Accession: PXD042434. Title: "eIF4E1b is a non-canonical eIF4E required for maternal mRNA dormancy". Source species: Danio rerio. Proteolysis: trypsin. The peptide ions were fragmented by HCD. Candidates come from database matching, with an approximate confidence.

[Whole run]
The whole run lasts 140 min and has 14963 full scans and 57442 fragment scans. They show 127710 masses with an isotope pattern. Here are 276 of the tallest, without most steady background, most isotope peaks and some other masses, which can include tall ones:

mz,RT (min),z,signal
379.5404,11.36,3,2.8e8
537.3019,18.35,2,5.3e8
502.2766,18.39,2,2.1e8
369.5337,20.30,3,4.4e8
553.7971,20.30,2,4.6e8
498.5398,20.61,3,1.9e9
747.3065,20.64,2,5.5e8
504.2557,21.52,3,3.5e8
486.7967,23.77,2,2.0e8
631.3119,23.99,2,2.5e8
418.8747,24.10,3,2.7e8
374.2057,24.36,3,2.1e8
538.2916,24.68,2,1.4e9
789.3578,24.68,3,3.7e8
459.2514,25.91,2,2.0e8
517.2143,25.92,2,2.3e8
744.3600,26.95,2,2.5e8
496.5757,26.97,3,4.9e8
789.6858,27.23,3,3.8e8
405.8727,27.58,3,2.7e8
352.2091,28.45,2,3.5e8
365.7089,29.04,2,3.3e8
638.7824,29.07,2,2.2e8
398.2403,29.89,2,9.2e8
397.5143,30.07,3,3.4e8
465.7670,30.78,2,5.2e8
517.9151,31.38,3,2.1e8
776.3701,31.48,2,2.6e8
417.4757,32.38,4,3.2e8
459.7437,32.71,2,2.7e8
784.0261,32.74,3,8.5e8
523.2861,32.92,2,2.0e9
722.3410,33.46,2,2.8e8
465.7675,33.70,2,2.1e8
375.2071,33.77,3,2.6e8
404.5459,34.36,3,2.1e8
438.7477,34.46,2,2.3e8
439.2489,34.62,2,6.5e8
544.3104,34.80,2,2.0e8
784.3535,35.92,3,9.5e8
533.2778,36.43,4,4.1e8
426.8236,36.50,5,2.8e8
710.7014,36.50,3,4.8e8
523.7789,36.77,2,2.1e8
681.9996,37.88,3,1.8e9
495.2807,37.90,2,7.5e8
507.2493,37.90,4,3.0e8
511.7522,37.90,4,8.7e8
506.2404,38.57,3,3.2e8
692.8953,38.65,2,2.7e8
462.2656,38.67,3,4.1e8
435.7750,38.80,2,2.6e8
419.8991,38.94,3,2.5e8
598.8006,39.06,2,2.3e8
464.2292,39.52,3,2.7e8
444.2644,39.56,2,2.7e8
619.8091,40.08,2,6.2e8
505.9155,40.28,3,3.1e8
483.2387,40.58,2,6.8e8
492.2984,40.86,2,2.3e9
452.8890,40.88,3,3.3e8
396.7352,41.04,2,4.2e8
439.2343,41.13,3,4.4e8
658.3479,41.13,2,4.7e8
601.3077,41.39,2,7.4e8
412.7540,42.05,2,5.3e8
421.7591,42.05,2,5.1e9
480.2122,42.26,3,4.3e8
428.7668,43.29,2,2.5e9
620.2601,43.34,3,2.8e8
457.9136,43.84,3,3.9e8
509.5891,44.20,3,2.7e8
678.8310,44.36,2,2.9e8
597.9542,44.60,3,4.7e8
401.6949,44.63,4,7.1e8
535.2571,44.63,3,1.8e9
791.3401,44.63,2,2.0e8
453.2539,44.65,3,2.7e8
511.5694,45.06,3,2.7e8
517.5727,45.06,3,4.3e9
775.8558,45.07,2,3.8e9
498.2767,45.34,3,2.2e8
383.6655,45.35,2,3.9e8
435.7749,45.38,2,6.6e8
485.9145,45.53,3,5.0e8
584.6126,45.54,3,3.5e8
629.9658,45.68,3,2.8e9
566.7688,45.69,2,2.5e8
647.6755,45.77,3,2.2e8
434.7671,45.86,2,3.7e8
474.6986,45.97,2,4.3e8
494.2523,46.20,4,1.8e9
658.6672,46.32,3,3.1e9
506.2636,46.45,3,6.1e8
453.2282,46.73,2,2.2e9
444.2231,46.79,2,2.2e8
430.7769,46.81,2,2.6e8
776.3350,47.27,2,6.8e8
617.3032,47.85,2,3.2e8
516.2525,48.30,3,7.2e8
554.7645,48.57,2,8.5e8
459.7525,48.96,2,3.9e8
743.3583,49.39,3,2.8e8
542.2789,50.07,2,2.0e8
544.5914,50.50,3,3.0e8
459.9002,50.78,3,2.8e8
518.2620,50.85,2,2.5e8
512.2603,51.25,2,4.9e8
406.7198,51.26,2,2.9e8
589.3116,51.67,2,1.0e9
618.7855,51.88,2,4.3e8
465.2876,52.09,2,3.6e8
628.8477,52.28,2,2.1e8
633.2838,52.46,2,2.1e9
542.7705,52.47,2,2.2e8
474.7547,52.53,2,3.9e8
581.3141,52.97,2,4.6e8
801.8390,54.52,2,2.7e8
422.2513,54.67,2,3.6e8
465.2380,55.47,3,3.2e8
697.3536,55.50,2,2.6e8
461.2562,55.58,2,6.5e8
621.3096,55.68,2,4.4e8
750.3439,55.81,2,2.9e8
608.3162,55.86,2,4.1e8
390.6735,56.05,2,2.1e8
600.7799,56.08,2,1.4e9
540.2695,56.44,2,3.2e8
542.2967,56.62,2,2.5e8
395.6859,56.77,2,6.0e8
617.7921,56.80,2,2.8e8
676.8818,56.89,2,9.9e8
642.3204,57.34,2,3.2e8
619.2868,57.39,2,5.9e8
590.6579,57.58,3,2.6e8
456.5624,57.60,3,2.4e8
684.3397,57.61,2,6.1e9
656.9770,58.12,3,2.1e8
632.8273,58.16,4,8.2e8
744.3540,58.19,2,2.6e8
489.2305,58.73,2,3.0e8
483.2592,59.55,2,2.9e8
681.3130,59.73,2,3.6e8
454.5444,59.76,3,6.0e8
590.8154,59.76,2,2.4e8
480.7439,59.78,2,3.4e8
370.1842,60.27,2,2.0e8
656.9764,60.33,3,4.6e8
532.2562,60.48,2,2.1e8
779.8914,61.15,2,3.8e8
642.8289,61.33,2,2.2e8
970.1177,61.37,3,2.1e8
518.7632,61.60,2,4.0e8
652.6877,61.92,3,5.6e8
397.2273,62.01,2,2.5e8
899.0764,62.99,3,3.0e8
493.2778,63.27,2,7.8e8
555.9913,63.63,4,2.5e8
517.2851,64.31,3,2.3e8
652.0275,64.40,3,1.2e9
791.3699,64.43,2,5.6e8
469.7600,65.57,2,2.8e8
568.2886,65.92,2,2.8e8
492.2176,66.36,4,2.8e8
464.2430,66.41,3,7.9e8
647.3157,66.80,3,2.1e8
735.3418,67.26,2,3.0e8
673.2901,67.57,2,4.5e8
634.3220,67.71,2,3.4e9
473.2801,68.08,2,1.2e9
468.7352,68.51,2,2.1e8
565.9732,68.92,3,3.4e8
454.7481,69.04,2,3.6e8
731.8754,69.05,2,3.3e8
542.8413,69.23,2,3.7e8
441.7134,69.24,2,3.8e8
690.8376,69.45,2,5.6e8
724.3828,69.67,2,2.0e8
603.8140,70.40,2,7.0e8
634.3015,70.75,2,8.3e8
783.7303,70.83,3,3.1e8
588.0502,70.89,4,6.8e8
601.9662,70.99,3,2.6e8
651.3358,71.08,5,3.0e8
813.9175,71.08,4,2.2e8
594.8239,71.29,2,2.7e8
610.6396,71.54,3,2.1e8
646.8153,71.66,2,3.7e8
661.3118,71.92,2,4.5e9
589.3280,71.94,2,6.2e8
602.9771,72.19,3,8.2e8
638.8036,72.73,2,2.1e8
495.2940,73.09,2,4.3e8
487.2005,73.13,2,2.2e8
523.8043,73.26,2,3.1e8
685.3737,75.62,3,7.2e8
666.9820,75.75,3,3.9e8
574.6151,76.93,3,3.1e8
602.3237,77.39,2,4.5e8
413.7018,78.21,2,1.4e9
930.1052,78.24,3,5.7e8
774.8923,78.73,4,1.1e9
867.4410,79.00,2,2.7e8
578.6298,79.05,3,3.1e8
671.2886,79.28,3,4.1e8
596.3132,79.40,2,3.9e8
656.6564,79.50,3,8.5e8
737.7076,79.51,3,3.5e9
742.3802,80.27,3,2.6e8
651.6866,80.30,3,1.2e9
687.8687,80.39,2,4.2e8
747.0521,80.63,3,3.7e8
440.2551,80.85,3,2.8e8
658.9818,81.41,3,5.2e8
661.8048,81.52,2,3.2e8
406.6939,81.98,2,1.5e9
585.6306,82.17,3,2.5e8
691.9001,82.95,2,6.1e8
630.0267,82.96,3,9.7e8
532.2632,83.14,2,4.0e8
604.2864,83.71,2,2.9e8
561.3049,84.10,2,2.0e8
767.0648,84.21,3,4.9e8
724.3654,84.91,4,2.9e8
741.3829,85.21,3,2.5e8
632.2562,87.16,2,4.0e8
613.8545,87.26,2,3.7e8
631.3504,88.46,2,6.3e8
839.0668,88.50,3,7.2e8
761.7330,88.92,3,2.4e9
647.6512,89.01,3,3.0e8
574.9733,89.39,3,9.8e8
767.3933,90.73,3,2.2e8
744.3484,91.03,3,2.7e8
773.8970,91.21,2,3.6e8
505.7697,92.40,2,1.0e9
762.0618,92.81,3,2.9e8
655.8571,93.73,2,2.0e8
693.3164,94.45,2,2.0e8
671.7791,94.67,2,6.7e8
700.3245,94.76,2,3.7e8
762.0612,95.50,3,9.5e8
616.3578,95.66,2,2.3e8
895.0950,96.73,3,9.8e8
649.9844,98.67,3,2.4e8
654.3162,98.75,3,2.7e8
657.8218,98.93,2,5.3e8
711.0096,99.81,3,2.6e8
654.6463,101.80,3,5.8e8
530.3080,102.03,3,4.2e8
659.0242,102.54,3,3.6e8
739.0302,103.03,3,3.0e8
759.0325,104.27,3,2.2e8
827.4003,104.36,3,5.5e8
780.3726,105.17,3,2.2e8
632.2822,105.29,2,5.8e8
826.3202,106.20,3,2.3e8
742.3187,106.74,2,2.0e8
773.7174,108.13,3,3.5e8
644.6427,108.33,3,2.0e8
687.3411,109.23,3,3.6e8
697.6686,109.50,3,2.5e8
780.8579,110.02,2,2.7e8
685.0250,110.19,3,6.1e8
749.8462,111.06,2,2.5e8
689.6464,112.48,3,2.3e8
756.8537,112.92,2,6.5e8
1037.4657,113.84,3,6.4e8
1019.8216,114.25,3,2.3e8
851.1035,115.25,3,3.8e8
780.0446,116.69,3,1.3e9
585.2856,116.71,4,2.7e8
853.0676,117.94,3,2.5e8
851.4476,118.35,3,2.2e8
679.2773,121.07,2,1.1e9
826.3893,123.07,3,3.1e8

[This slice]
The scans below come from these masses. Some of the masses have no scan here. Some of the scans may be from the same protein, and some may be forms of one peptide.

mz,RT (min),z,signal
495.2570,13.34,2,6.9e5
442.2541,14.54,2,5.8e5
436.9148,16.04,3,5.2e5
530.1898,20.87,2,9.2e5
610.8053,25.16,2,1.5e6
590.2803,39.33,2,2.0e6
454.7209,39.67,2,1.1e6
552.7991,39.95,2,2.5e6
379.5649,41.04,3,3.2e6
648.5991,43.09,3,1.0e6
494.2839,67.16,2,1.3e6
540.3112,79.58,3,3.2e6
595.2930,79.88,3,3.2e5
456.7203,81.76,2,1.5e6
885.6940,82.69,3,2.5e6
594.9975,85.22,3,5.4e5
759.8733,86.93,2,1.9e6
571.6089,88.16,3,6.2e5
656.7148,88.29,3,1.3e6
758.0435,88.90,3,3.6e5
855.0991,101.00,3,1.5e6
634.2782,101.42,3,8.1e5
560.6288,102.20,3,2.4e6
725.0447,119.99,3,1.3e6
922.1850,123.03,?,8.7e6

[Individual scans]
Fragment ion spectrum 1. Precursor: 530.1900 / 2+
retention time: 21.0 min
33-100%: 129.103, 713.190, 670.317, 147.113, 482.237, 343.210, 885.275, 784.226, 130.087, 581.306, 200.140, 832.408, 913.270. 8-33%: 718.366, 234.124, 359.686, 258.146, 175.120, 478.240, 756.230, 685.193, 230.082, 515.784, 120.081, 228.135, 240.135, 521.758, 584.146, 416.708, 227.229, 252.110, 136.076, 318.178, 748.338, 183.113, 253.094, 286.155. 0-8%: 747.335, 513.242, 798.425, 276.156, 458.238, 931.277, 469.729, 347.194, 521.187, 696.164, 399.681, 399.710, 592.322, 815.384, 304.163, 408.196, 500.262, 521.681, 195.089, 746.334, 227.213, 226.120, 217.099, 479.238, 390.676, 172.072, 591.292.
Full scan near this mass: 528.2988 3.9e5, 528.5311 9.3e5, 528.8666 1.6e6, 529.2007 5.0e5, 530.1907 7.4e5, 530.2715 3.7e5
Ions assigned:
- y1-18, 129.103
- y1-17, 130.087
- y1, 147.113
- y2-18, 258.146
- y2, 276.156
- b2, 286.155
- y3, 347.194
- parent-18^2+, 521.187
- parent-17^2+, 521.681
- b4, 584.146
- a5, 685.193
- b5-17, 696.164
- b5, 713.190
- a6, 756.230
- b6, 784.226
- a7, 885.275
- b7, 913.270
Proposed peptides:
1. REC[+45.9877]C[+45.9877]EAEK (prob. 90%)
Source protein: Speckle targeted PIP5K1A-regulated poly(A) polymerase (tut1, Q4KMD7)

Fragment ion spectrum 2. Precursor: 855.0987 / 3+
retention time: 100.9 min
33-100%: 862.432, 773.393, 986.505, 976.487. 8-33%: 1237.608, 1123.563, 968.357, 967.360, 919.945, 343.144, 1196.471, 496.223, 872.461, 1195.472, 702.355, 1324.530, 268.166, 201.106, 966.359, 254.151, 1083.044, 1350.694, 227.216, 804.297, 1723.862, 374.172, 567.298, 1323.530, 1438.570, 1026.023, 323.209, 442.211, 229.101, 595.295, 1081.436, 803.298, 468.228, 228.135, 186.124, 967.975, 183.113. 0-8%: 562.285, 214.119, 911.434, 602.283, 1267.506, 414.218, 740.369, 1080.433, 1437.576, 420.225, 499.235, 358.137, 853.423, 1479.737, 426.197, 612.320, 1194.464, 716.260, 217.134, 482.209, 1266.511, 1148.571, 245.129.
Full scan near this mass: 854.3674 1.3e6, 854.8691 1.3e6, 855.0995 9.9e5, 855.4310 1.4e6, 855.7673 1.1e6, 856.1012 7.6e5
Ions assigned:
- int. NV-28, 186.124
- int. PM-28, 201.106
- int. NV, 214.119
- int. PF-28, 217.134
- int. LN, 228.135
- int. PM, 229.101
- int. PF, 245.129
- b3, 268.166
- int. PMN, 343.144
- int. PFE, 374.172
- int. PMNV, 442.211
- b5-17, 496.223
- y10^2+, 562.285
- b6-17, 595.295
- b6, 612.320
- y6, 702.355
- y13^2+, 740.369
- y7, 773.393
- y15-18^2+, 853.423
- y15^2+, 862.432
- y8, 872.461
- y16-17^2+, 911.434
- y16^2+, 919.945
- y17-17^2+, 967.975
- y17^2+, 976.487
- y9, 986.505
- y18^2+, 1026.023
- y19^2+, 1083.044
- y10, 1123.563
- y20^2+, 1148.571
- y11, 1237.608
- y12, 1350.694
- y13, 1479.737
- y15, 1723.862
Proposed peptides:
1. LGPMNVLDPFELNHNVAGNLNER (prob. 99%)
Source protein: Speckle targeted PIP5K1A-regulated poly(A) polymerase (tut1, Q4KMD7)

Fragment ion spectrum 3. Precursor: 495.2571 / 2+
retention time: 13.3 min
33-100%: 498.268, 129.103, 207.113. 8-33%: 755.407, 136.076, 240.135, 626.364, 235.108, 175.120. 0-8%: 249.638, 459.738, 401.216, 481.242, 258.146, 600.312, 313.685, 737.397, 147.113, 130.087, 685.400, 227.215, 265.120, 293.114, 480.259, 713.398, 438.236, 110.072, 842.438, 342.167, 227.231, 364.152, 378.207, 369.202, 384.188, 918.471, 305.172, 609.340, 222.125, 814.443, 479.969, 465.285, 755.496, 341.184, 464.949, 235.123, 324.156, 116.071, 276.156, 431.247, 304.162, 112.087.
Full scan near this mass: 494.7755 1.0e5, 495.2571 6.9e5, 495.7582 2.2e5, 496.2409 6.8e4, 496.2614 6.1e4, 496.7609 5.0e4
Ions assigned:
- Imm-R-17, 112.087
- Imm-Y, 136.076
- y1, 175.120
- a2, 207.113
- b2, 235.108
- int. EK-18, 240.135
- y4^2+, 249.638
- int. EK, 258.146
- int. YE-28, 265.120
- int. YE, 293.114
- y2, 304.162
- y5-17^2+, 305.172
- y5^2+, 313.685
- int. PPE, 324.156
- b3, 364.152
- y6-18^2+, 369.202
- y6^2+, 378.207
- y3-17, 384.188
- y3, 401.216
- y7^2+, 459.738
- y4-18, 480.259
- y4-17, 481.242
- y4, 498.268
- y5-17, 609.340
- y5, 626.364
- y6-18, 737.397
- y6, 755.407
- y7, 918.471
Proposed peptides:
1. AYEKPPER (prob. 99%)
Source protein: Interleukin enhancer-binding factor 2 homolog (ilf2, Q6NZ06)

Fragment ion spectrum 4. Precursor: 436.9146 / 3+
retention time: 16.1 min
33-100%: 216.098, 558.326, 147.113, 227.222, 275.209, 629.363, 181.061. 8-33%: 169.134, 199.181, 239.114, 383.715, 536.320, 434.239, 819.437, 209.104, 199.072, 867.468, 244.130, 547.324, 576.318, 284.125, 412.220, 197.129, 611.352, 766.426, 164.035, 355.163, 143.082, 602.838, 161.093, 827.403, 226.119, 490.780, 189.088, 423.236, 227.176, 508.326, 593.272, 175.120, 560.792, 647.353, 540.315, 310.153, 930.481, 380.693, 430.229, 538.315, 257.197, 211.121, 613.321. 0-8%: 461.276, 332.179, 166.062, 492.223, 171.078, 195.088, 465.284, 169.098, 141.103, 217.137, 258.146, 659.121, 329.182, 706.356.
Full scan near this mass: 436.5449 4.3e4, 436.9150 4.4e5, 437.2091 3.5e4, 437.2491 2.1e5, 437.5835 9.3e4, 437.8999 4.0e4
Ions assigned:
- int. AP-28, 141.103
- y1, 147.113
- int. AP, 169.098
- b2-17, 199.072
- int. LL-28, 199.181
- int. HA, 209.104
- int. TH-28, 211.121
- b2, 216.098
- int. LL, 227.176
- int. TH, 239.114
- int. DK, 244.130
- y2-18, 257.197
- y2, 275.209
- int. PAD, 284.125
- int. THA, 310.153
- b3, 329.182
- b6-17^2+, 332.179
- int. APAD, 355.163
- y7^2+, 383.715
- int. PADK, 412.220
- int. LTHA, 423.236
- y8^2+, 434.239
- y4, 461.276
- int. LLTH, 465.284
- y9^2+, 490.780
- y10-18^2+, 538.315
- y5-18, 540.315
- y10^2+, 547.324
- y5, 558.326
- y11-17^2+, 602.838
- y11^2+, 611.352
- y6, 629.363
- y7, 766.426
- y8, 867.468
Proposed peptides:
1. SQLLTHAPADKK (prob. 99%)
Source protein: ATP-citrate synthase isoform X1 (aclya, A0AC58ILN4)

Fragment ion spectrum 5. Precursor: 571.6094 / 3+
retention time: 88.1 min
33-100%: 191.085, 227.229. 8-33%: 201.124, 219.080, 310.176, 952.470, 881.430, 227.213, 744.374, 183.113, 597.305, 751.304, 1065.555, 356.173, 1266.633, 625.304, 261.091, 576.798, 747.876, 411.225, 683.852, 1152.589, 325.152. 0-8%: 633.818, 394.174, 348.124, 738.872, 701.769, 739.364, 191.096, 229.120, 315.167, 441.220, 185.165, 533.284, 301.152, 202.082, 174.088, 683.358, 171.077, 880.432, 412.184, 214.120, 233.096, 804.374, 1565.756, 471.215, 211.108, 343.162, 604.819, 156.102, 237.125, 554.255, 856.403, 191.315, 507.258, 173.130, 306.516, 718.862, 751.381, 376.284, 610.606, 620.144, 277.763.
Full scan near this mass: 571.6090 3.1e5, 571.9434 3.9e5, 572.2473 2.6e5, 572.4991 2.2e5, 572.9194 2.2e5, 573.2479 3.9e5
Ions assigned:
- int. SL-28, 173.130
- int. NS-28, 174.088
- int. SL-18, 183.113
- a2, 191.085
- int. SL, 201.124
- int. NS, 202.082
- int. EV-18, 211.108
- int. VN, 214.120
- b2, 219.080
- int. EV, 229.120
- int. ME-28, 233.096
- int. ME, 261.091
- int. VNS, 301.152
- y2, 310.176
- int. NSL, 315.167
- int. EVN-18, 325.152
- int. EVN, 343.162
- b3, 348.124
- int. AHF, 356.173
- y3, 411.225
- y6^2+, 441.220
- int. HFW, 471.215
- y8^2+, 533.284
- y9^2+, 576.798
- y4, 597.305
- y10-17^2+, 625.304
- y10^2+, 633.818
- y11^2+, 683.358
- y12-18^2+, 738.872
- y12-17^2+, 739.364
- y5, 744.374
- y12^2+, 747.876
- y6, 881.430
- y7, 952.470
- y8, 1065.555
- y9, 1152.589
- y10, 1266.633
Proposed peptides:
1. SMEVNSLAHFWTYK (prob. 99%)
Source protein: Epidermal retinol dehydrogenase 2 (sdr16c5b, Q7SZ49)

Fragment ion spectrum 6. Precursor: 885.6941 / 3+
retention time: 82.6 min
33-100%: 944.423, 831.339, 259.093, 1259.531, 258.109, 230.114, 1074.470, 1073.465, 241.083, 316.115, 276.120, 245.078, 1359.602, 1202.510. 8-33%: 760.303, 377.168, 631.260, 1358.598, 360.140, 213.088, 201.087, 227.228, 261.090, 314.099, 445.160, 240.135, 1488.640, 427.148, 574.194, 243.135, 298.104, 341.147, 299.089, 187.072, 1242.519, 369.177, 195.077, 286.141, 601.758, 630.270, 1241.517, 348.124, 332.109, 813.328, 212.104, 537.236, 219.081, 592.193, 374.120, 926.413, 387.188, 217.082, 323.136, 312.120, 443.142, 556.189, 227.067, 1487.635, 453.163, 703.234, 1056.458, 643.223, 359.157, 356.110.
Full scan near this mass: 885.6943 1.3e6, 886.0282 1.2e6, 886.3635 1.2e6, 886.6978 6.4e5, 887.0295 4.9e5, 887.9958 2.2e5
Ions assigned:
- int. EG, 187.072
- int. EA, 201.087
- int. TQ-18, 212.104
- int. ES, 217.082
- int. SM, 219.081
- int. ED-18, 227.067
- int. TQ, 230.114
- b2-18, 240.135
- int. LE, 243.135
- int. ED, 245.078
- y2-18, 258.109
- y2-17, 259.093
- int. ME, 261.090
- y2, 276.120
- int. EGV, 286.141
- int. DEA-18, 298.104
- int. DES-18, 314.099
- int. DEA, 316.115
- int. DES, 332.109
- int. ESM, 348.124
- int. EED-18, 356.110
- y3-18, 359.157
- y3-17, 360.140
- b3-18, 369.177
- int. EED, 374.120
- y3, 377.168
- b3, 387.188
- int. EDEA, 445.160
- b9^2+, 537.236
- b10^2+, 601.758
- b11^2+, 630.270
- b5, 631.260
- b6, 760.303
- b7-18, 813.328
- b7, 831.339
- b8-18, 926.413
- b8, 944.423
- b9, 1073.465
- b9 iso1, 1074.470
- b10, 1202.510
- b11-18, 1241.517
- b11-18 iso1, 1242.519
- b11, 1259.531
- b12, 1358.598
- b12 iso1, 1359.602
- b13, 1487.635
- b13 iso1, 1488.640
Proposed peptides:
1. KEEEDEALEEGVEAEDESMETQE (prob. 98%)
Source protein: Interleukin enhancer-binding factor 2 homolog (ilf2, Q6NZ06)

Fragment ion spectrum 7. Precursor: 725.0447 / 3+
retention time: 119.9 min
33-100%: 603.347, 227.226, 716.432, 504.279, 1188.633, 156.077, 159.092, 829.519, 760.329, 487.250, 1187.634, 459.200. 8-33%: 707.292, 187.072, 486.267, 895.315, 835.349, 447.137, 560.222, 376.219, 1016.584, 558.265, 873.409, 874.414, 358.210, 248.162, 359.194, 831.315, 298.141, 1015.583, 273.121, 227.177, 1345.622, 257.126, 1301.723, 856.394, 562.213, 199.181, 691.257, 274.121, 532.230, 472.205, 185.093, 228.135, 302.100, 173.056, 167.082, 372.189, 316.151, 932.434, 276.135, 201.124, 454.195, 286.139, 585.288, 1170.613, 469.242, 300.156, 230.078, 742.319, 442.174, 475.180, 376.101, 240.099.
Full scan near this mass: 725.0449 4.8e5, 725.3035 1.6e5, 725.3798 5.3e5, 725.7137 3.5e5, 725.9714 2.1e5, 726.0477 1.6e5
Ions assigned:
- Imm-W, 159.092
- int. GD, 173.056
- int. GE, 187.072
- int. IL-28, 199.181
- int. IL, 227.177
- int. VQ, 228.135
- int. GDG, 230.078
- y2, 248.162
- int. QQ, 257.126
- int. SNA, 273.121
- b2, 274.121
- int. LGD, 286.139
- int. SDI-18, 298.141
- int. GEL, 300.156
- int. DGE, 302.100
- int. SDI, 316.151
- y3-18, 358.210
- y3-17, 359.194
- int. SNAV, 372.189
- y3, 376.219
- b4-17, 442.174
- b4, 459.200
- y4-18, 486.267
- y4-17, 487.250
- y4, 504.279
- b5, 558.265
- y5, 603.347
- y6, 716.432
- b7-18, 742.319
- b7, 760.329
- y7, 829.519
- b8-17, 856.394
- b8, 873.409
- b8 iso1, 874.414
- y9, 1015.583
- y11-17, 1170.613
- y11, 1187.634
Proposed peptides:
1. WSNAVSDILGDGELLVQQTK (prob. 99%)
Source protein: Vesicle-fusing ATPase (nsfb, Q4U0S6)

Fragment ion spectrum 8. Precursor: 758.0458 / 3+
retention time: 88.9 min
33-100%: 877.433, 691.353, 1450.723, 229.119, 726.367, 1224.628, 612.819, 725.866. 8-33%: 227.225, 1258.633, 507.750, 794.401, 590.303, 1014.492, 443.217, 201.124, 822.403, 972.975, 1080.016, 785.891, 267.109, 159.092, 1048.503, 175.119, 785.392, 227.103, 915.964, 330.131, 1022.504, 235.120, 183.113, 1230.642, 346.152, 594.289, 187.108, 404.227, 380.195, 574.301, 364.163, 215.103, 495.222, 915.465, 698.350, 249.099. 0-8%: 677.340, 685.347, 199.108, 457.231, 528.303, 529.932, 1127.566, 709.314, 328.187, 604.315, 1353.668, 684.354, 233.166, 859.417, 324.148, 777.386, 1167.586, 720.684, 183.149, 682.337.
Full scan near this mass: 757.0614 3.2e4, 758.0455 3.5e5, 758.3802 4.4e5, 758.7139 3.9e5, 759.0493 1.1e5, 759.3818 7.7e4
Ions assigned:
- Imm-W, 159.092
- y1, 175.119
- int. DV-28, 187.108
- int. PE-28, 199.108
- a2, 201.124
- int. DV, 215.103
- int. PE, 227.103
- b2, 229.119
- int. HP, 235.120
- int. EH-18, 249.099
- int. EH, 267.109
- int. HW, 324.148
- b3, 328.187
- int. DVD, 330.131
- int. EHP-18, 346.152
- int. EHP, 364.163
- int. LEH, 380.195
- y3, 404.227
- b4, 443.217
- int. VDLE, 457.231
- int. DLEH, 495.222
- y7^2+, 507.750
- int. PEPLH, 574.301
- y4, 590.303
- y9^2+, 612.819
- y10^2+, 677.340
- b6, 685.347
- y5, 691.353
- b12^2+, 698.350
- y11^2+, 725.866
- y11^2+ iso1, 726.367
- y12-18^2+, 785.392
- y12-17^2+, 785.891
- y12^2+, 794.401
- b7, 822.403
- y6-18, 859.417
- y6, 877.433
- y14^2+, 915.465
- y14^2+ iso1, 915.964
- y15^2+, 972.975
- y7, 1014.492
- y16^2+, 1022.504
- b9, 1048.503
- y17^2+, 1080.016
- y8, 1127.566
- y9, 1224.628
- a11, 1230.642
- b11, 1258.633
- y10, 1353.668
- y11, 1450.723
Proposed peptides:
1. LDVDLEHPEPLHWTWTQR (prob. 99%)
Source protein: Speckle targeted PIP5K1A-regulated poly(A) polymerase (tut1, Q4KMD7)

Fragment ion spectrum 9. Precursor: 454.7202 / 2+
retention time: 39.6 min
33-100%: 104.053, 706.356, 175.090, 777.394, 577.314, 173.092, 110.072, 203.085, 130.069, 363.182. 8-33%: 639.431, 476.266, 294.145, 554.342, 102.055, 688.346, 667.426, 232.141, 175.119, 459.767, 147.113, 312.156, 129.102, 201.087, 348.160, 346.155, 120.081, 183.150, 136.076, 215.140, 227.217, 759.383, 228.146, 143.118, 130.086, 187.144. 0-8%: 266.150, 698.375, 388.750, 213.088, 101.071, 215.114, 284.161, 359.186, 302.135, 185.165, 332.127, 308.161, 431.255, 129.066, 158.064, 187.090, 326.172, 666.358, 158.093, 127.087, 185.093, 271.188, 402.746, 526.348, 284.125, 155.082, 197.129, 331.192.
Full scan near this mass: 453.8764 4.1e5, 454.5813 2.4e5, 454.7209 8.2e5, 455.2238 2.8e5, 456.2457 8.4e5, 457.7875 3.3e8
Ions assigned:
- Imm-E, 102.055
- Imm-M, 104.053
- y1-17, 158.093
- int. AE-28, 173.092
- a2, 175.090
- y1, 175.119
- int. TI-28, 187.144
- int. TI-18, 197.129
- int. AE, 201.087
- b2, 203.085
- y2-17, 215.114
- int. TI, 215.140
- y2, 232.141
- int. AET-18, 284.125
- int. AET, 302.135
- b3, 332.127
- y3-17, 346.155
- y3, 363.182
- y4, 476.266
- y5, 577.314
- y6-18, 688.346
- y6, 706.356
- y7-18, 759.383
- y7, 777.394
Proposed peptides:
1. MAETIMGR (prob. 99%)
Source protein: Speckle targeted PIP5K1A-regulated poly(A) polymerase (tut1, Q4KMD7)

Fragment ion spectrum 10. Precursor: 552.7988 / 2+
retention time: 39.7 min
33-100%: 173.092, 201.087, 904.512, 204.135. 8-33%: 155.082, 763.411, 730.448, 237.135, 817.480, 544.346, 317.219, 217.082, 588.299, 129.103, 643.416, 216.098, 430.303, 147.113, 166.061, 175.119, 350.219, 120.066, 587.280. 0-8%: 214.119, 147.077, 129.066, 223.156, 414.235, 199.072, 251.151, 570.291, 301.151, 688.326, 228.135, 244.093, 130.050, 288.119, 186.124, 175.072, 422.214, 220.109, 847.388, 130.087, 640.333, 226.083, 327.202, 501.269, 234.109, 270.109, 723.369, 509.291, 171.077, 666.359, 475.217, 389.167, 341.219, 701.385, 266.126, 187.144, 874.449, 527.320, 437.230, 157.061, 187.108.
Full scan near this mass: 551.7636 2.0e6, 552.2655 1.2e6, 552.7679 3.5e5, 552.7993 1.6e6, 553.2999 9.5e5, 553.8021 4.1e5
Ions assigned:
- y1-18, 129.103
- y1-17, 130.087
- int. SS-28, 147.077
- y1, 147.113
- int. SS-18, 157.061
- a2, 173.092
- int. SS, 175.072
- y2-18, 186.124
- y2-17, 187.108
- int. ES-18, 199.072
- b2, 201.087
- y2, 204.135
- int. VN, 214.119
- int. ES, 217.082
- int. NL, 228.135
- b3-18, 270.109
- b3, 288.119
- int. SVN, 301.151
- y3, 317.219
- int. VNL, 327.202
- int. NLI, 341.219
- int. SVNL, 414.235
- y4, 430.303
- y5-17, 527.320
- y5, 544.346
- y6, 643.416
- y7, 730.448
- y8, 817.480
- y9, 904.512
Proposed peptides:
1. AESSSVNLIGK (prob. 99%)
Source protein: Vesicle-fusing ATPase (nsfb, Q4U0S6)

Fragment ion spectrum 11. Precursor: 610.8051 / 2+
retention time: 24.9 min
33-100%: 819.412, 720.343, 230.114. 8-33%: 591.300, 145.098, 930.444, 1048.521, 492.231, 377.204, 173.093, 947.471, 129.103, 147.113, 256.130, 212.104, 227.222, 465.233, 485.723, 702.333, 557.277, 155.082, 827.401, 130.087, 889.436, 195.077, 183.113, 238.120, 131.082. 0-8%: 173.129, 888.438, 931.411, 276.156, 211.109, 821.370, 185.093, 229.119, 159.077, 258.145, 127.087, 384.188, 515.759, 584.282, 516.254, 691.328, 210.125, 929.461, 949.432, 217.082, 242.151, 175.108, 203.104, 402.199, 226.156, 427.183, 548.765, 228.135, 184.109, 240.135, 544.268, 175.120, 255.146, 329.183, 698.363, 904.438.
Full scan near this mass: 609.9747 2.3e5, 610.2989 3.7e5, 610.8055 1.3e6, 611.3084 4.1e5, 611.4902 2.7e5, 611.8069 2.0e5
Ions assigned:
- y1-18, 129.103
- y1-17, 130.087
- a2, 145.098
- y1, 147.113
- b2-18, 155.082
- b2, 173.093
- int. TT-28, 175.108
- int. TT-18, 185.093
- int. TT, 203.104
- int. VE-18, 211.109
- int. TQ-18, 212.104
- int. DT, 217.082
- int. QV, 228.135
- int. VE, 229.119
- int. TQ, 230.114
- b3-18, 256.130
- y2-18, 258.145
- y2, 276.156
- int. TQV, 329.183
- y3, 377.204
- b4-18, 384.188
- b4, 402.199
- y8-18^2+, 465.233
- y4, 492.231
- y9-18^2+, 515.759
- y9-17^2+, 516.254
- y5, 591.300
- y6-18, 702.333
- y6, 720.343
- y7, 819.412
- y8-18, 929.461
- y8-17, 930.444
- y8, 947.471
- y9, 1048.521
Proposed peptides:
1. ATTQVEVDTEK (prob. 99%)
Source protein: Vesicle-fusing ATPase (nsfb, Q4U0S6)

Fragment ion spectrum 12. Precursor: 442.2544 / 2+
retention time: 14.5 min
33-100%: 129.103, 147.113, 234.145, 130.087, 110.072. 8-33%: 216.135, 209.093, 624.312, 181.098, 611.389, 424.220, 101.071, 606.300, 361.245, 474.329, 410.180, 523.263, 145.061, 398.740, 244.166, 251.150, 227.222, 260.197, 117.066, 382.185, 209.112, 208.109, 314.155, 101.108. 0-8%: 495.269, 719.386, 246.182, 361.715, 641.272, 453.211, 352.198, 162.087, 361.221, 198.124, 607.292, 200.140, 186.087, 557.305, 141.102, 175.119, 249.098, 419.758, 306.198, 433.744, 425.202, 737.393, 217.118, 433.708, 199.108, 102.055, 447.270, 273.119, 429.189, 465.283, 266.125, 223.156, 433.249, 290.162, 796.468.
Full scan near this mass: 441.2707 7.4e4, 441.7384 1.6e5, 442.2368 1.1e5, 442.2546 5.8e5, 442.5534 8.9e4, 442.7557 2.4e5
Ions assigned:
- Imm-Q, 101.071
- Imm-K, 101.108
- Imm-H, 110.072
- a2, 117.066
- y1-18, 129.103
- y1-17, 130.087
- b2, 145.061
- y1, 147.113
- int. GQ, 186.087
- int. HL-28, 223.156
- int. HL, 251.150
- y2, 260.197
- int. QH, 266.125
- b3, 273.119
- y5^2+, 306.198
- int. HLT, 352.198
- y6-18^2+, 361.221
- y3, 361.245
- y6-17^2+, 361.715
- a4, 382.185
- y7^2+, 398.740
- b4, 410.180
- parent-18^2+, 433.249
- parent-17^2+, 433.744
- int. HLTI, 465.283
- y4, 474.329
- a5, 495.269
- b5, 523.263
- b6-18, 606.300
- y5, 611.389
- b6, 624.312
- b7-18, 719.386
- b7, 737.393
- y7, 796.468
Proposed peptides:
1. SGQHLTIK (prob. 99%)
Source protein: Vesicle-fusing ATPase (nsfb, Q4U0S6)

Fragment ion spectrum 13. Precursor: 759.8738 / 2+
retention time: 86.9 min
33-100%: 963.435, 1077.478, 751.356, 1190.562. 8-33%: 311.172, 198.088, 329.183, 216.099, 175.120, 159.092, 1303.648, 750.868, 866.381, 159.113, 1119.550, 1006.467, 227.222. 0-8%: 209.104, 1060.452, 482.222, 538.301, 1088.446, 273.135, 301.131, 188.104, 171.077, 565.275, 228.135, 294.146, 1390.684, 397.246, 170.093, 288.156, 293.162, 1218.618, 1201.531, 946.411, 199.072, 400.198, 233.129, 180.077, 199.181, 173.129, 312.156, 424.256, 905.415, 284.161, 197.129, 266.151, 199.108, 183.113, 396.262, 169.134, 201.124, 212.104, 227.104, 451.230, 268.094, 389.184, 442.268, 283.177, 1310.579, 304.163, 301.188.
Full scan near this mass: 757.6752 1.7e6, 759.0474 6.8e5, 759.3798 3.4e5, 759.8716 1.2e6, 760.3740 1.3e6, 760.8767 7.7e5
Ions assigned:
- Imm-W, 159.092
- int. SI-28, 173.129
- y1, 175.120
- int. SI-18, 183.113
- a2, 188.104
- b2-18, 198.088
- b2-17, 199.072
- int. SI, 201.124
- int. NP, 212.104
- b2, 216.099
- int. IN, 228.135
- int. WN-28, 273.135
- int. WN, 301.131
- a3, 301.188
- y2, 304.163
- b3-18, 311.172
- b3-17, 312.156
- b3, 329.183
- b4-18, 424.256
- b4, 442.268
- y3, 451.230
- y7^2+, 482.222
- b5-18, 538.301
- y4, 565.275
- parent-18^2+, 750.868
- y5, 751.356
- y6, 866.381
- y7-17, 946.411
- y7, 963.435
- y8-17, 1060.452
- y8, 1077.478
- y9, 1190.562
- y10, 1303.648
- y11, 1390.684
Proposed peptides:
1. QSIINPDWNFER (prob. 99%)
Source protein: Vesicle-fusing ATPase (nsfb, Q4U0S6)

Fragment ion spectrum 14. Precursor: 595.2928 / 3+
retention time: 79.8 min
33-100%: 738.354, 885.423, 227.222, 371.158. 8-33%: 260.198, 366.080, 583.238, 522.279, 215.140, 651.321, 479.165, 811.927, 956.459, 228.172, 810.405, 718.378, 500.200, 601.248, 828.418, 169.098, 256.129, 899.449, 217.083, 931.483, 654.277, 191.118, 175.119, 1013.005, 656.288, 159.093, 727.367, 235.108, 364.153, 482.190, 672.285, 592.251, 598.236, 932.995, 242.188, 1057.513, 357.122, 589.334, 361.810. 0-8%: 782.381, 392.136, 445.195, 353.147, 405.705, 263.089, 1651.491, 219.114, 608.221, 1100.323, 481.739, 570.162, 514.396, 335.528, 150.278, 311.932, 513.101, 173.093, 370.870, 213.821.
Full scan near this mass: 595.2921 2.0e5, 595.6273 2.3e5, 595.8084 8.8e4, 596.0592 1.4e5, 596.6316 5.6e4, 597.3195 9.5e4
Ions assigned:
- b2, 228.172
- y2-18, 242.188
- int. PAS, 256.129
- y2, 260.198
- int. FSE, 364.153
- int. SEC[+45.9877], 366.080
- int. PASD, 371.158
- b8-18^2+, 405.705
- int. SEC[+45.9877]L, 479.165
- int. PASDE, 500.200
- y4, 522.279
- int. PASDET, 601.248
- y5, 651.321
- b7, 727.367
- y6, 738.354
- b8-18, 810.405
- b8, 828.418
- y7, 885.423
- b9, 899.449
- y8, 956.459
- y9, 1057.513
Proposed peptides:
1. VKPASDETAFSEC[+45.9877]LLK (prob. 90%)
Source protein: Interleukin enhancer-binding factor 2 homolog (ilf2, Q6NZ06)

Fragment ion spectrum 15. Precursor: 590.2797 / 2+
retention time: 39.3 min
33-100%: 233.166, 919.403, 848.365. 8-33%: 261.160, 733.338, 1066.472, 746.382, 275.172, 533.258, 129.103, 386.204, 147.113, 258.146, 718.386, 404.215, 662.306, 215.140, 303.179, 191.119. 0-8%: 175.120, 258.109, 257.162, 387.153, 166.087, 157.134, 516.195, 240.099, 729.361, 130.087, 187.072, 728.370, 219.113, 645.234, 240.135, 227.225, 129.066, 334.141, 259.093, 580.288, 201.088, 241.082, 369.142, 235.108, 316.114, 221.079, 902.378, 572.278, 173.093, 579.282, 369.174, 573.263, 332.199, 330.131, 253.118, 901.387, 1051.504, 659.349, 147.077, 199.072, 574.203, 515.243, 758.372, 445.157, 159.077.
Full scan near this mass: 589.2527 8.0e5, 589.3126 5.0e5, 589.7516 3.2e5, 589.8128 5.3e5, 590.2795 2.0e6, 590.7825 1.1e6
Ions assigned:
- y1-18, 129.103
- y1-17, 130.087
- y1, 147.113
- int. AD-28, 159.077
- int. AE-28, 173.093
- int. AD, 187.072
- int. FA-28, 191.119
- int. AE, 201.088
- int. FA, 219.113
- a2, 233.166
- int. EQ-18, 240.099
- int. EE-18, 241.082
- y2-18, 257.162
- int. EQ, 258.109
- y2-17, 258.146
- int. EE, 259.093
- b2, 261.160
- y2, 275.172
- int. DAE, 316.114
- int. AEE, 330.131
- b3, 332.199
- int. FAD, 334.141
- int. EEQ-18, 369.142
- y3-18, 386.204
- int. EEQ, 387.153
- y3, 404.215
- int. DAEE, 445.157
- y4-18, 515.243
- int. EEEQ, 516.195
- y4, 533.258
- y5, 662.306
- y6, 733.338
- y7, 848.365
- y8-18, 901.387
- y8-17, 902.378
- y8, 919.403
- y9, 1066.472
Proposed peptides:
1. LFADAEEEQK (prob. 99%)
Source protein: Vesicle-fusing ATPase (nsfb, Q4U0S6)

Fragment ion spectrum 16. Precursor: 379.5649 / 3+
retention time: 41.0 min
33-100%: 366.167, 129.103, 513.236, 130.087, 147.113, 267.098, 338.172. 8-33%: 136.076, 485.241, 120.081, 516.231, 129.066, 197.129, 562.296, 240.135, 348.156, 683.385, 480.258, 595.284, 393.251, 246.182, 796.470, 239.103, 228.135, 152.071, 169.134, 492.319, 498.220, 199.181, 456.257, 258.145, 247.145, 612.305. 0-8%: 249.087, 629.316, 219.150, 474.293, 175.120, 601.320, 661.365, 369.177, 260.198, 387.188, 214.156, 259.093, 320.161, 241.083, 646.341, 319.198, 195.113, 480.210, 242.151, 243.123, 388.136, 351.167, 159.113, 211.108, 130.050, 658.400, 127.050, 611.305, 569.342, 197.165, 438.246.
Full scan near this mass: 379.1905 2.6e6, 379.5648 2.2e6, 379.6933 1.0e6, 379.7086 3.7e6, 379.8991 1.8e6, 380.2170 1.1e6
Ions assigned:
- y1-18, 129.103
- y1-17, 130.087
- y1, 147.113
- b2-17, 211.108
- b2, 228.135
- y3, 319.198
- y4-18, 438.246
- y4, 456.257
- y5, 569.342
- y6, 683.385
- y7, 796.470
Proposed peptides:
1. VQILNIHTAK (prob. 99%)
Source protein: Vesicle-fusing ATPase (nsfb, Q4U0S6)

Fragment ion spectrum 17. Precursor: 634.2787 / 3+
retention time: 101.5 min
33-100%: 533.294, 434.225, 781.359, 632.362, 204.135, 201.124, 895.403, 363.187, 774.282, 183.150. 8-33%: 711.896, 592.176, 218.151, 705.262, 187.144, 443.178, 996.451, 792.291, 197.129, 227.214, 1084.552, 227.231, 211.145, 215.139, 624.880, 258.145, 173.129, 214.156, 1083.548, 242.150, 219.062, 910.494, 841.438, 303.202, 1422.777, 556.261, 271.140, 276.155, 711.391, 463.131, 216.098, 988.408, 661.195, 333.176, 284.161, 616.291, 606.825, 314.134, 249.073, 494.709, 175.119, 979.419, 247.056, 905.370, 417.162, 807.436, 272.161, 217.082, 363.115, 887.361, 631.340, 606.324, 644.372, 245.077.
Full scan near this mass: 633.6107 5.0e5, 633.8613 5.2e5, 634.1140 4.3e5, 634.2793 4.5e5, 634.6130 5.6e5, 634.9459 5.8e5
Ions assigned:
- int. LS-28, 173.129
- int. LT-28, 187.144
- int. LT-18, 197.129
- int. LS, 201.124
- int. LT, 215.139
- int. TN, 216.098
- int. TD, 217.082
- a2, 219.062
- int. DE, 245.077
- b2, 247.056
- int. C[+45.9877]V, 249.073
- y2-18, 258.145
- y2, 276.155
- int. PTD, 314.134
- int. NC[+45.9877]V, 363.115
- y3, 363.187
- y4, 434.225
- int. PTDE, 443.178
- b4, 463.131
- y5, 533.294
- int. PTDEL, 556.261
- b5, 592.176
- y6, 632.362
- b6, 705.262
- b7-18, 774.282
- y7, 781.359
- b7, 792.291
- b8-18, 887.361
- y8, 895.403
- b8, 905.370
- y9-17, 979.419
- b9-18, 988.408
- y9, 996.451
Proposed peptides:
1. C[+45.9877]PTDELSLTNC[+45.9877]VVASEK (prob. 90%)
Source protein: Vesicle-fusing ATPase (nsfb, Q4U0S6)

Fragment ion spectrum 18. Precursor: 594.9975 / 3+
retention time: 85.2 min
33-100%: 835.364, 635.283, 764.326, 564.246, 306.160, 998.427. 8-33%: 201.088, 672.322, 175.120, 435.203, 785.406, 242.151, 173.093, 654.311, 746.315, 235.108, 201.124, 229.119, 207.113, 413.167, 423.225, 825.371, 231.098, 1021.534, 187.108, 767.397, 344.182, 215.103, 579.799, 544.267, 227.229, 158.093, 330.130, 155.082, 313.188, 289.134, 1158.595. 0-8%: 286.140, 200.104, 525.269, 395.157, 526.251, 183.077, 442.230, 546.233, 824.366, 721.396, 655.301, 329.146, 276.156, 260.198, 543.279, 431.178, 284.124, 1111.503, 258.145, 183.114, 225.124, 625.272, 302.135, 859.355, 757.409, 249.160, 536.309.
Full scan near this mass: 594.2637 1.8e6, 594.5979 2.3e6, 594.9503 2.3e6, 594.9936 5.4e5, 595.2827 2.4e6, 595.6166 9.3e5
Ions assigned:
- a2, 201.124
- b2, 229.119
- y2-18, 258.145
- y2, 276.156
- y3, 423.225
- y4, 536.309
- y10^2+, 579.799
- y13^2+, 721.396
- y9, 1021.534
- y10, 1158.595
Proposed peptides:
1. IDIGLLHGNSQVIFEK (prob. 90%)
Source protein: Vesicle-fusing ATPase (nsfb, Q4U0S6)

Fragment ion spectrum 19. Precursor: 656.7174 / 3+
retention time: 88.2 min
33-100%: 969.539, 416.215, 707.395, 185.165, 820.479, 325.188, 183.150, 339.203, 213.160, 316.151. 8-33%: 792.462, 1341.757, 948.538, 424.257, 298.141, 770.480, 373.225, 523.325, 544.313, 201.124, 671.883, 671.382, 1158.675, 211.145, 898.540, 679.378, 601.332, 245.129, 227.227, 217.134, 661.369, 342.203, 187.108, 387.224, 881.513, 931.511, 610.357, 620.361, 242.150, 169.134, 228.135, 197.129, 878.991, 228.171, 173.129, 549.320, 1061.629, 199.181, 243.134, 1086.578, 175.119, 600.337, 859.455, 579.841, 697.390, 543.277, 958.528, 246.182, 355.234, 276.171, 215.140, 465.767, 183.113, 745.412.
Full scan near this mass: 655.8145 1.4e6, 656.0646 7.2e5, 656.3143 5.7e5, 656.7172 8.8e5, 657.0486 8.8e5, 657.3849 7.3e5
Ions assigned:
- a2, 169.134
- y3^2+, 173.129
- b2, 197.129
- y2-18, 228.171
- y2, 246.182
- b3, 325.188
- int. PLQ, 339.203
- int. LQI, 355.234
- int. VSSI, 387.224
- int. QISS, 416.215
- b4, 424.257
- y9-18^2+, 465.767
- b5, 523.325
- y11^2+, 579.841
- b6, 610.357
- y6, 620.361
- y13-17^2+, 671.382
- y13-17^2+ iso1, 671.883
- b7-18, 679.378
- b7, 697.390
- y7, 707.395
- b8-18, 792.462
- y8, 820.479
- y9-17, 931.511
- y9, 948.538
- y10, 1061.629
- y11, 1158.675
- y13-17, 1341.757
Proposed peptides:
1. PVQVVSSIPLQISSTSVVK (prob. 90%)

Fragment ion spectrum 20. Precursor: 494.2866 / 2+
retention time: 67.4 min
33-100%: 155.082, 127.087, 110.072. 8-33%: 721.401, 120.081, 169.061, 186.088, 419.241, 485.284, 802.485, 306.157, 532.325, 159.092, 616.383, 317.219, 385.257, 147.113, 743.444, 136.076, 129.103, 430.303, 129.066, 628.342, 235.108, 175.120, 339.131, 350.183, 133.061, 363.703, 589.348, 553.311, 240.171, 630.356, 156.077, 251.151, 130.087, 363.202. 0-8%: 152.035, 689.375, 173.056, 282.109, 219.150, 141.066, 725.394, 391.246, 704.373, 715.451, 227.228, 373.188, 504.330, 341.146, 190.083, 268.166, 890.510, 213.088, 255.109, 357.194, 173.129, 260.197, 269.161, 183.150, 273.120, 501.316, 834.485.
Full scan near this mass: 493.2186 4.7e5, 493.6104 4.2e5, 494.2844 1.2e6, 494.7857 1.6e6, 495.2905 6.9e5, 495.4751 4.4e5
Ions assigned:
- y1-18, 129.103
- y1-17, 130.087
- y1, 147.113
- Imm-W, 159.092
- b2-17, 169.061
- b2, 186.088
- b3-18, 255.109
- y2, 260.197
- b3, 273.120
- y3, 317.219
- int. WLG, 357.194
- int. SVW, 373.188
- y4, 430.303
- parent-18^2+, 485.284
- y5, 616.383
- y6, 715.451
- y7, 802.485
Proposed peptides:
1. GQSVWLGIK (prob. 99%)
Source protein: Vesicle-fusing ATPase (nsfb, Q4U0S6)

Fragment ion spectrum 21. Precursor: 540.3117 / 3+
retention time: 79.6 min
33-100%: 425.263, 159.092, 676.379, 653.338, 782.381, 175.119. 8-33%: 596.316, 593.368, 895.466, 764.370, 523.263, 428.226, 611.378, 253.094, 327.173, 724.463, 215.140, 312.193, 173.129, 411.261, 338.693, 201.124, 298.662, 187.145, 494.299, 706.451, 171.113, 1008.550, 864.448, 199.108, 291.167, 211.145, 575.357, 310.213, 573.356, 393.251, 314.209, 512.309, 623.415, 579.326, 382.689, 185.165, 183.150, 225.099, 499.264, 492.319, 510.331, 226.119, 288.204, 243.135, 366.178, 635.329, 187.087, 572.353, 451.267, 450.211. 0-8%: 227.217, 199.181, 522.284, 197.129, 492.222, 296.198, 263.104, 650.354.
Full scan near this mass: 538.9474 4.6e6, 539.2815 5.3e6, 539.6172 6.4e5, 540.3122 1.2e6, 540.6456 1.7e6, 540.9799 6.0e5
Ions assigned:
- a2, 171.113
- int. VT-28, 173.129
- int. PL-28, 183.150
- b2, 199.108
- int. VT, 201.124
- int. PL, 211.145
- int. LE-28, 215.140
- int. HS, 225.099
- int. GPA, 226.119
- int. LE, 243.135
- y3, 291.167
- int. LVT-18, 296.198
- y6^2+, 298.662
- int. PLV, 310.213
- b3, 312.193
- int. LVT, 314.209
- y7^2+, 327.173
- y8-18^2+, 382.689
- b4-18, 393.251
- b4, 411.261
- y4, 428.226
- int. PAHSG, 450.211
- b5-18, 494.299
- y5, 499.264
- int. PLVTV, 510.331
- b5, 512.309
- b6-18, 593.368
- y6, 596.316
- b6, 611.378
- int. PLVTVL, 623.415
- y7-18, 635.329
- y7, 653.338
- b7-18, 706.451
- b7, 724.463
- y8-18, 764.370
- y8, 782.381
- y9, 895.466
- y10, 1008.550
Proposed peptides:
1. TPLVTVLLEGPAHSGK (prob. 99%)
Source protein: Vesicle-fusing ATPase (nsfb, Q4U0S6)

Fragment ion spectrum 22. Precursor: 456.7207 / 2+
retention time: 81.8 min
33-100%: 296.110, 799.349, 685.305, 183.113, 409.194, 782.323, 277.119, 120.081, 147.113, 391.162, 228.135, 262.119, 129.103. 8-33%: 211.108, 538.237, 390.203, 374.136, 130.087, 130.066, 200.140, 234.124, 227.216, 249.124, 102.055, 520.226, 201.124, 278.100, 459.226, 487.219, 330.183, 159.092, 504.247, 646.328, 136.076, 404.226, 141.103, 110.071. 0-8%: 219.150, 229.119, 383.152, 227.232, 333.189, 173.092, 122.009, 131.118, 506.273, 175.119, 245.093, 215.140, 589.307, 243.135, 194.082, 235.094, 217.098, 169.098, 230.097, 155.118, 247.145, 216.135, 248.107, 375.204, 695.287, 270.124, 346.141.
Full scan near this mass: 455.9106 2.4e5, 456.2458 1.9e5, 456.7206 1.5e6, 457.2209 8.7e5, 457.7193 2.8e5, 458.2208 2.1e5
Ions assigned:
- Imm-E, 102.055
- Imm-F, 120.081
- y1-18, 129.103
- y1-17, 130.087
- y1, 147.113
- a2, 200.140
- b2-17, 211.108
- int. EL-28, 215.140
- b2, 228.135
- int. NF-28, 234.124
- int. EL, 243.135
- int. FE-28, 249.124
- int. NF, 262.119
- int. FE, 277.119
- y2-18, 278.100
- y2, 296.110
- b3, 375.204
- int. FEL, 390.203
- int. NFE, 391.162
- y3, 409.194
- b4-17, 487.219
- b4, 504.247
- y4-18, 520.226
- y4, 538.237
- y5, 685.305
- y6-17, 782.323
- y6, 799.349
Proposed peptides:
1. LNFELC[+45.9877]K (prob. 90%)
Source protein: Speckle targeted PIP5K1A-regulated poly(A) polymerase (tut1, Q4KMD7)

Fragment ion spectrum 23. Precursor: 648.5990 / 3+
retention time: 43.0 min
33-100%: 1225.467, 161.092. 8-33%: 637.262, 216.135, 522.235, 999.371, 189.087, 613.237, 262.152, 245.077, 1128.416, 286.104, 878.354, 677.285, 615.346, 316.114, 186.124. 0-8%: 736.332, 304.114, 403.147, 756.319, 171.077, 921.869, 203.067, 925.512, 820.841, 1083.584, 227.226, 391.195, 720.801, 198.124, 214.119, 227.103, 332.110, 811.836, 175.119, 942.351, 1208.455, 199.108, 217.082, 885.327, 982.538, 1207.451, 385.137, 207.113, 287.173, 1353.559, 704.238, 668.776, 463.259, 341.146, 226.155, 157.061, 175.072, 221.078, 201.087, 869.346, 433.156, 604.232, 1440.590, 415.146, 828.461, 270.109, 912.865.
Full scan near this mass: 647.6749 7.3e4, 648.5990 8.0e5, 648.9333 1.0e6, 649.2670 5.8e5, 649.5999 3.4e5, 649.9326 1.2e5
Ions assigned:
- a2, 161.092
- b2-18, 171.077
- int. SD-28, 175.072
- y1, 175.119
- b2, 189.087
- int. SK-18, 198.124
- int. PE-28, 199.108
- int. EA, 201.087
- int. SD, 203.067
- int. SK, 216.135
- int. ES, 217.082
- int. KP, 226.155
- int. PE, 227.103
- int. DE, 245.077
- y2, 262.152
- b3-18, 286.104
- int. ASK, 287.173
- b3, 304.114
- int. DEA, 316.114
- int. SDE, 332.110
- int. PEGG, 341.146
- y3, 391.195
- int. SDEA, 403.147
- b4-18, 415.146
- b4, 433.156
- y4, 522.235
- y11-18^2+, 604.232
- y11^2+, 613.237
- y5, 637.262
- y12-17^2+, 668.776
- y12^2+, 677.285
- y13^2+, 720.801
- y6, 736.332
- y14^2+, 756.319
- y15-18^2+, 811.836
- y15^2+, 820.841
- y16-18^2+, 869.346
- y16^2+, 878.354
- y7, 885.327
- y17-18^2+, 912.865
- y17^2+, 921.869
- y8, 942.351
- y9, 999.371
- y10, 1128.416
- y11-18, 1207.451
- b12, 1208.455
- y11, 1225.467
- y12, 1353.559
- y13, 1440.590
Proposed peptides:
1. TSDEASKPEGGC[+45.9877]VDMESR (prob. 90%)
Source protein: Speckle targeted PIP5K1A-regulated poly(A) polymerase (tut1, Q4KMD7)

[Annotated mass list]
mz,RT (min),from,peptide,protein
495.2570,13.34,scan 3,AYEKPPER,ilf2
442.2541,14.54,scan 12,SGQHLTIK,nsfb
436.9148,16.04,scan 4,SQLLTHAPADKK,aclya
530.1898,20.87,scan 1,REC[+45.9877]C[+45.9877]EAEK,tut1
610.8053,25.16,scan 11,ATTQVEVDTEK,nsfb
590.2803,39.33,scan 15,LFADAEEEQK,nsfb
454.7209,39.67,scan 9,MAETIMGR,tut1
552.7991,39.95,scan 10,AESSSVNLIGK,nsfb
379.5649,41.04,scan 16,VQILNIHTAK,nsfb
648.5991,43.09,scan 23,TSDEASKPEGGC[+45.9877]VDMESR,tut1
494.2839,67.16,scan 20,GQSVWLGIK,nsfb
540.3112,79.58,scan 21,TPLVTVLLEGPAHSGK,nsfb
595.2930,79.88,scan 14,VKPASDETAFSEC[+45.9877]LLK,ilf2
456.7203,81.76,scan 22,LNFELC[+45.9877]K,tut1
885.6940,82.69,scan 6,KEEEDEALEEGVEAEDESMETQE,ilf2
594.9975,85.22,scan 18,IDIGLLHGNSQVIFEK,nsfb
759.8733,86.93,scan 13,QSIINPDWNFER,nsfb
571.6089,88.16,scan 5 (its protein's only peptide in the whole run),SMEVNSLAHFWTYK,sdr16c5b (rests on one peptide)
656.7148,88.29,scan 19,PVQVVSSIPLQISSTSVVK,-
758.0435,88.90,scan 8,LDVDLEHPEPLHWTWTQR,tut1
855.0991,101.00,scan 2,LGPMNVLDPFELNHNVAGNLNER,tut1
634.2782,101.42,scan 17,C[+45.9877]PTDELSLTNC[+45.9877]VVASEK,nsfb
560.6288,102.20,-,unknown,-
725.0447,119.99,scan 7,WSNAVSDILGDGELLVQQTK,nsfb
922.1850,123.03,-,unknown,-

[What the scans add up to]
- Scans 1, 2, 8, 9, 22 and 23: 6 peptides of Speckle targeted PIP5K1A-regulated poly(A) polymerase (tut1, Q4KMD7). These scans cover residues 149-155, 482-504, 511-518, 670-687, 704-721 and 782-789 of its 797 residues.
- Scans 3, 6 and 14: 3 peptides of Interleukin enhancer-binding factor 2 homolog (ilf2, Q6NZ06). These scans cover residues 44-59 and 357-387 of its 387 residues.
- Scans 7, 10, 11, 12, 13, 15, 16, 17, 18, 20 and 21: 11 peptides of Vesicle-fusing ATPase (nsfb, Q4U0S6). These scans cover residues 11-27, 31-38, 172-198, 206-217, 305-314, 404-413, 459-469, 510-529, 534-549 and 700-708 of its 747 residues.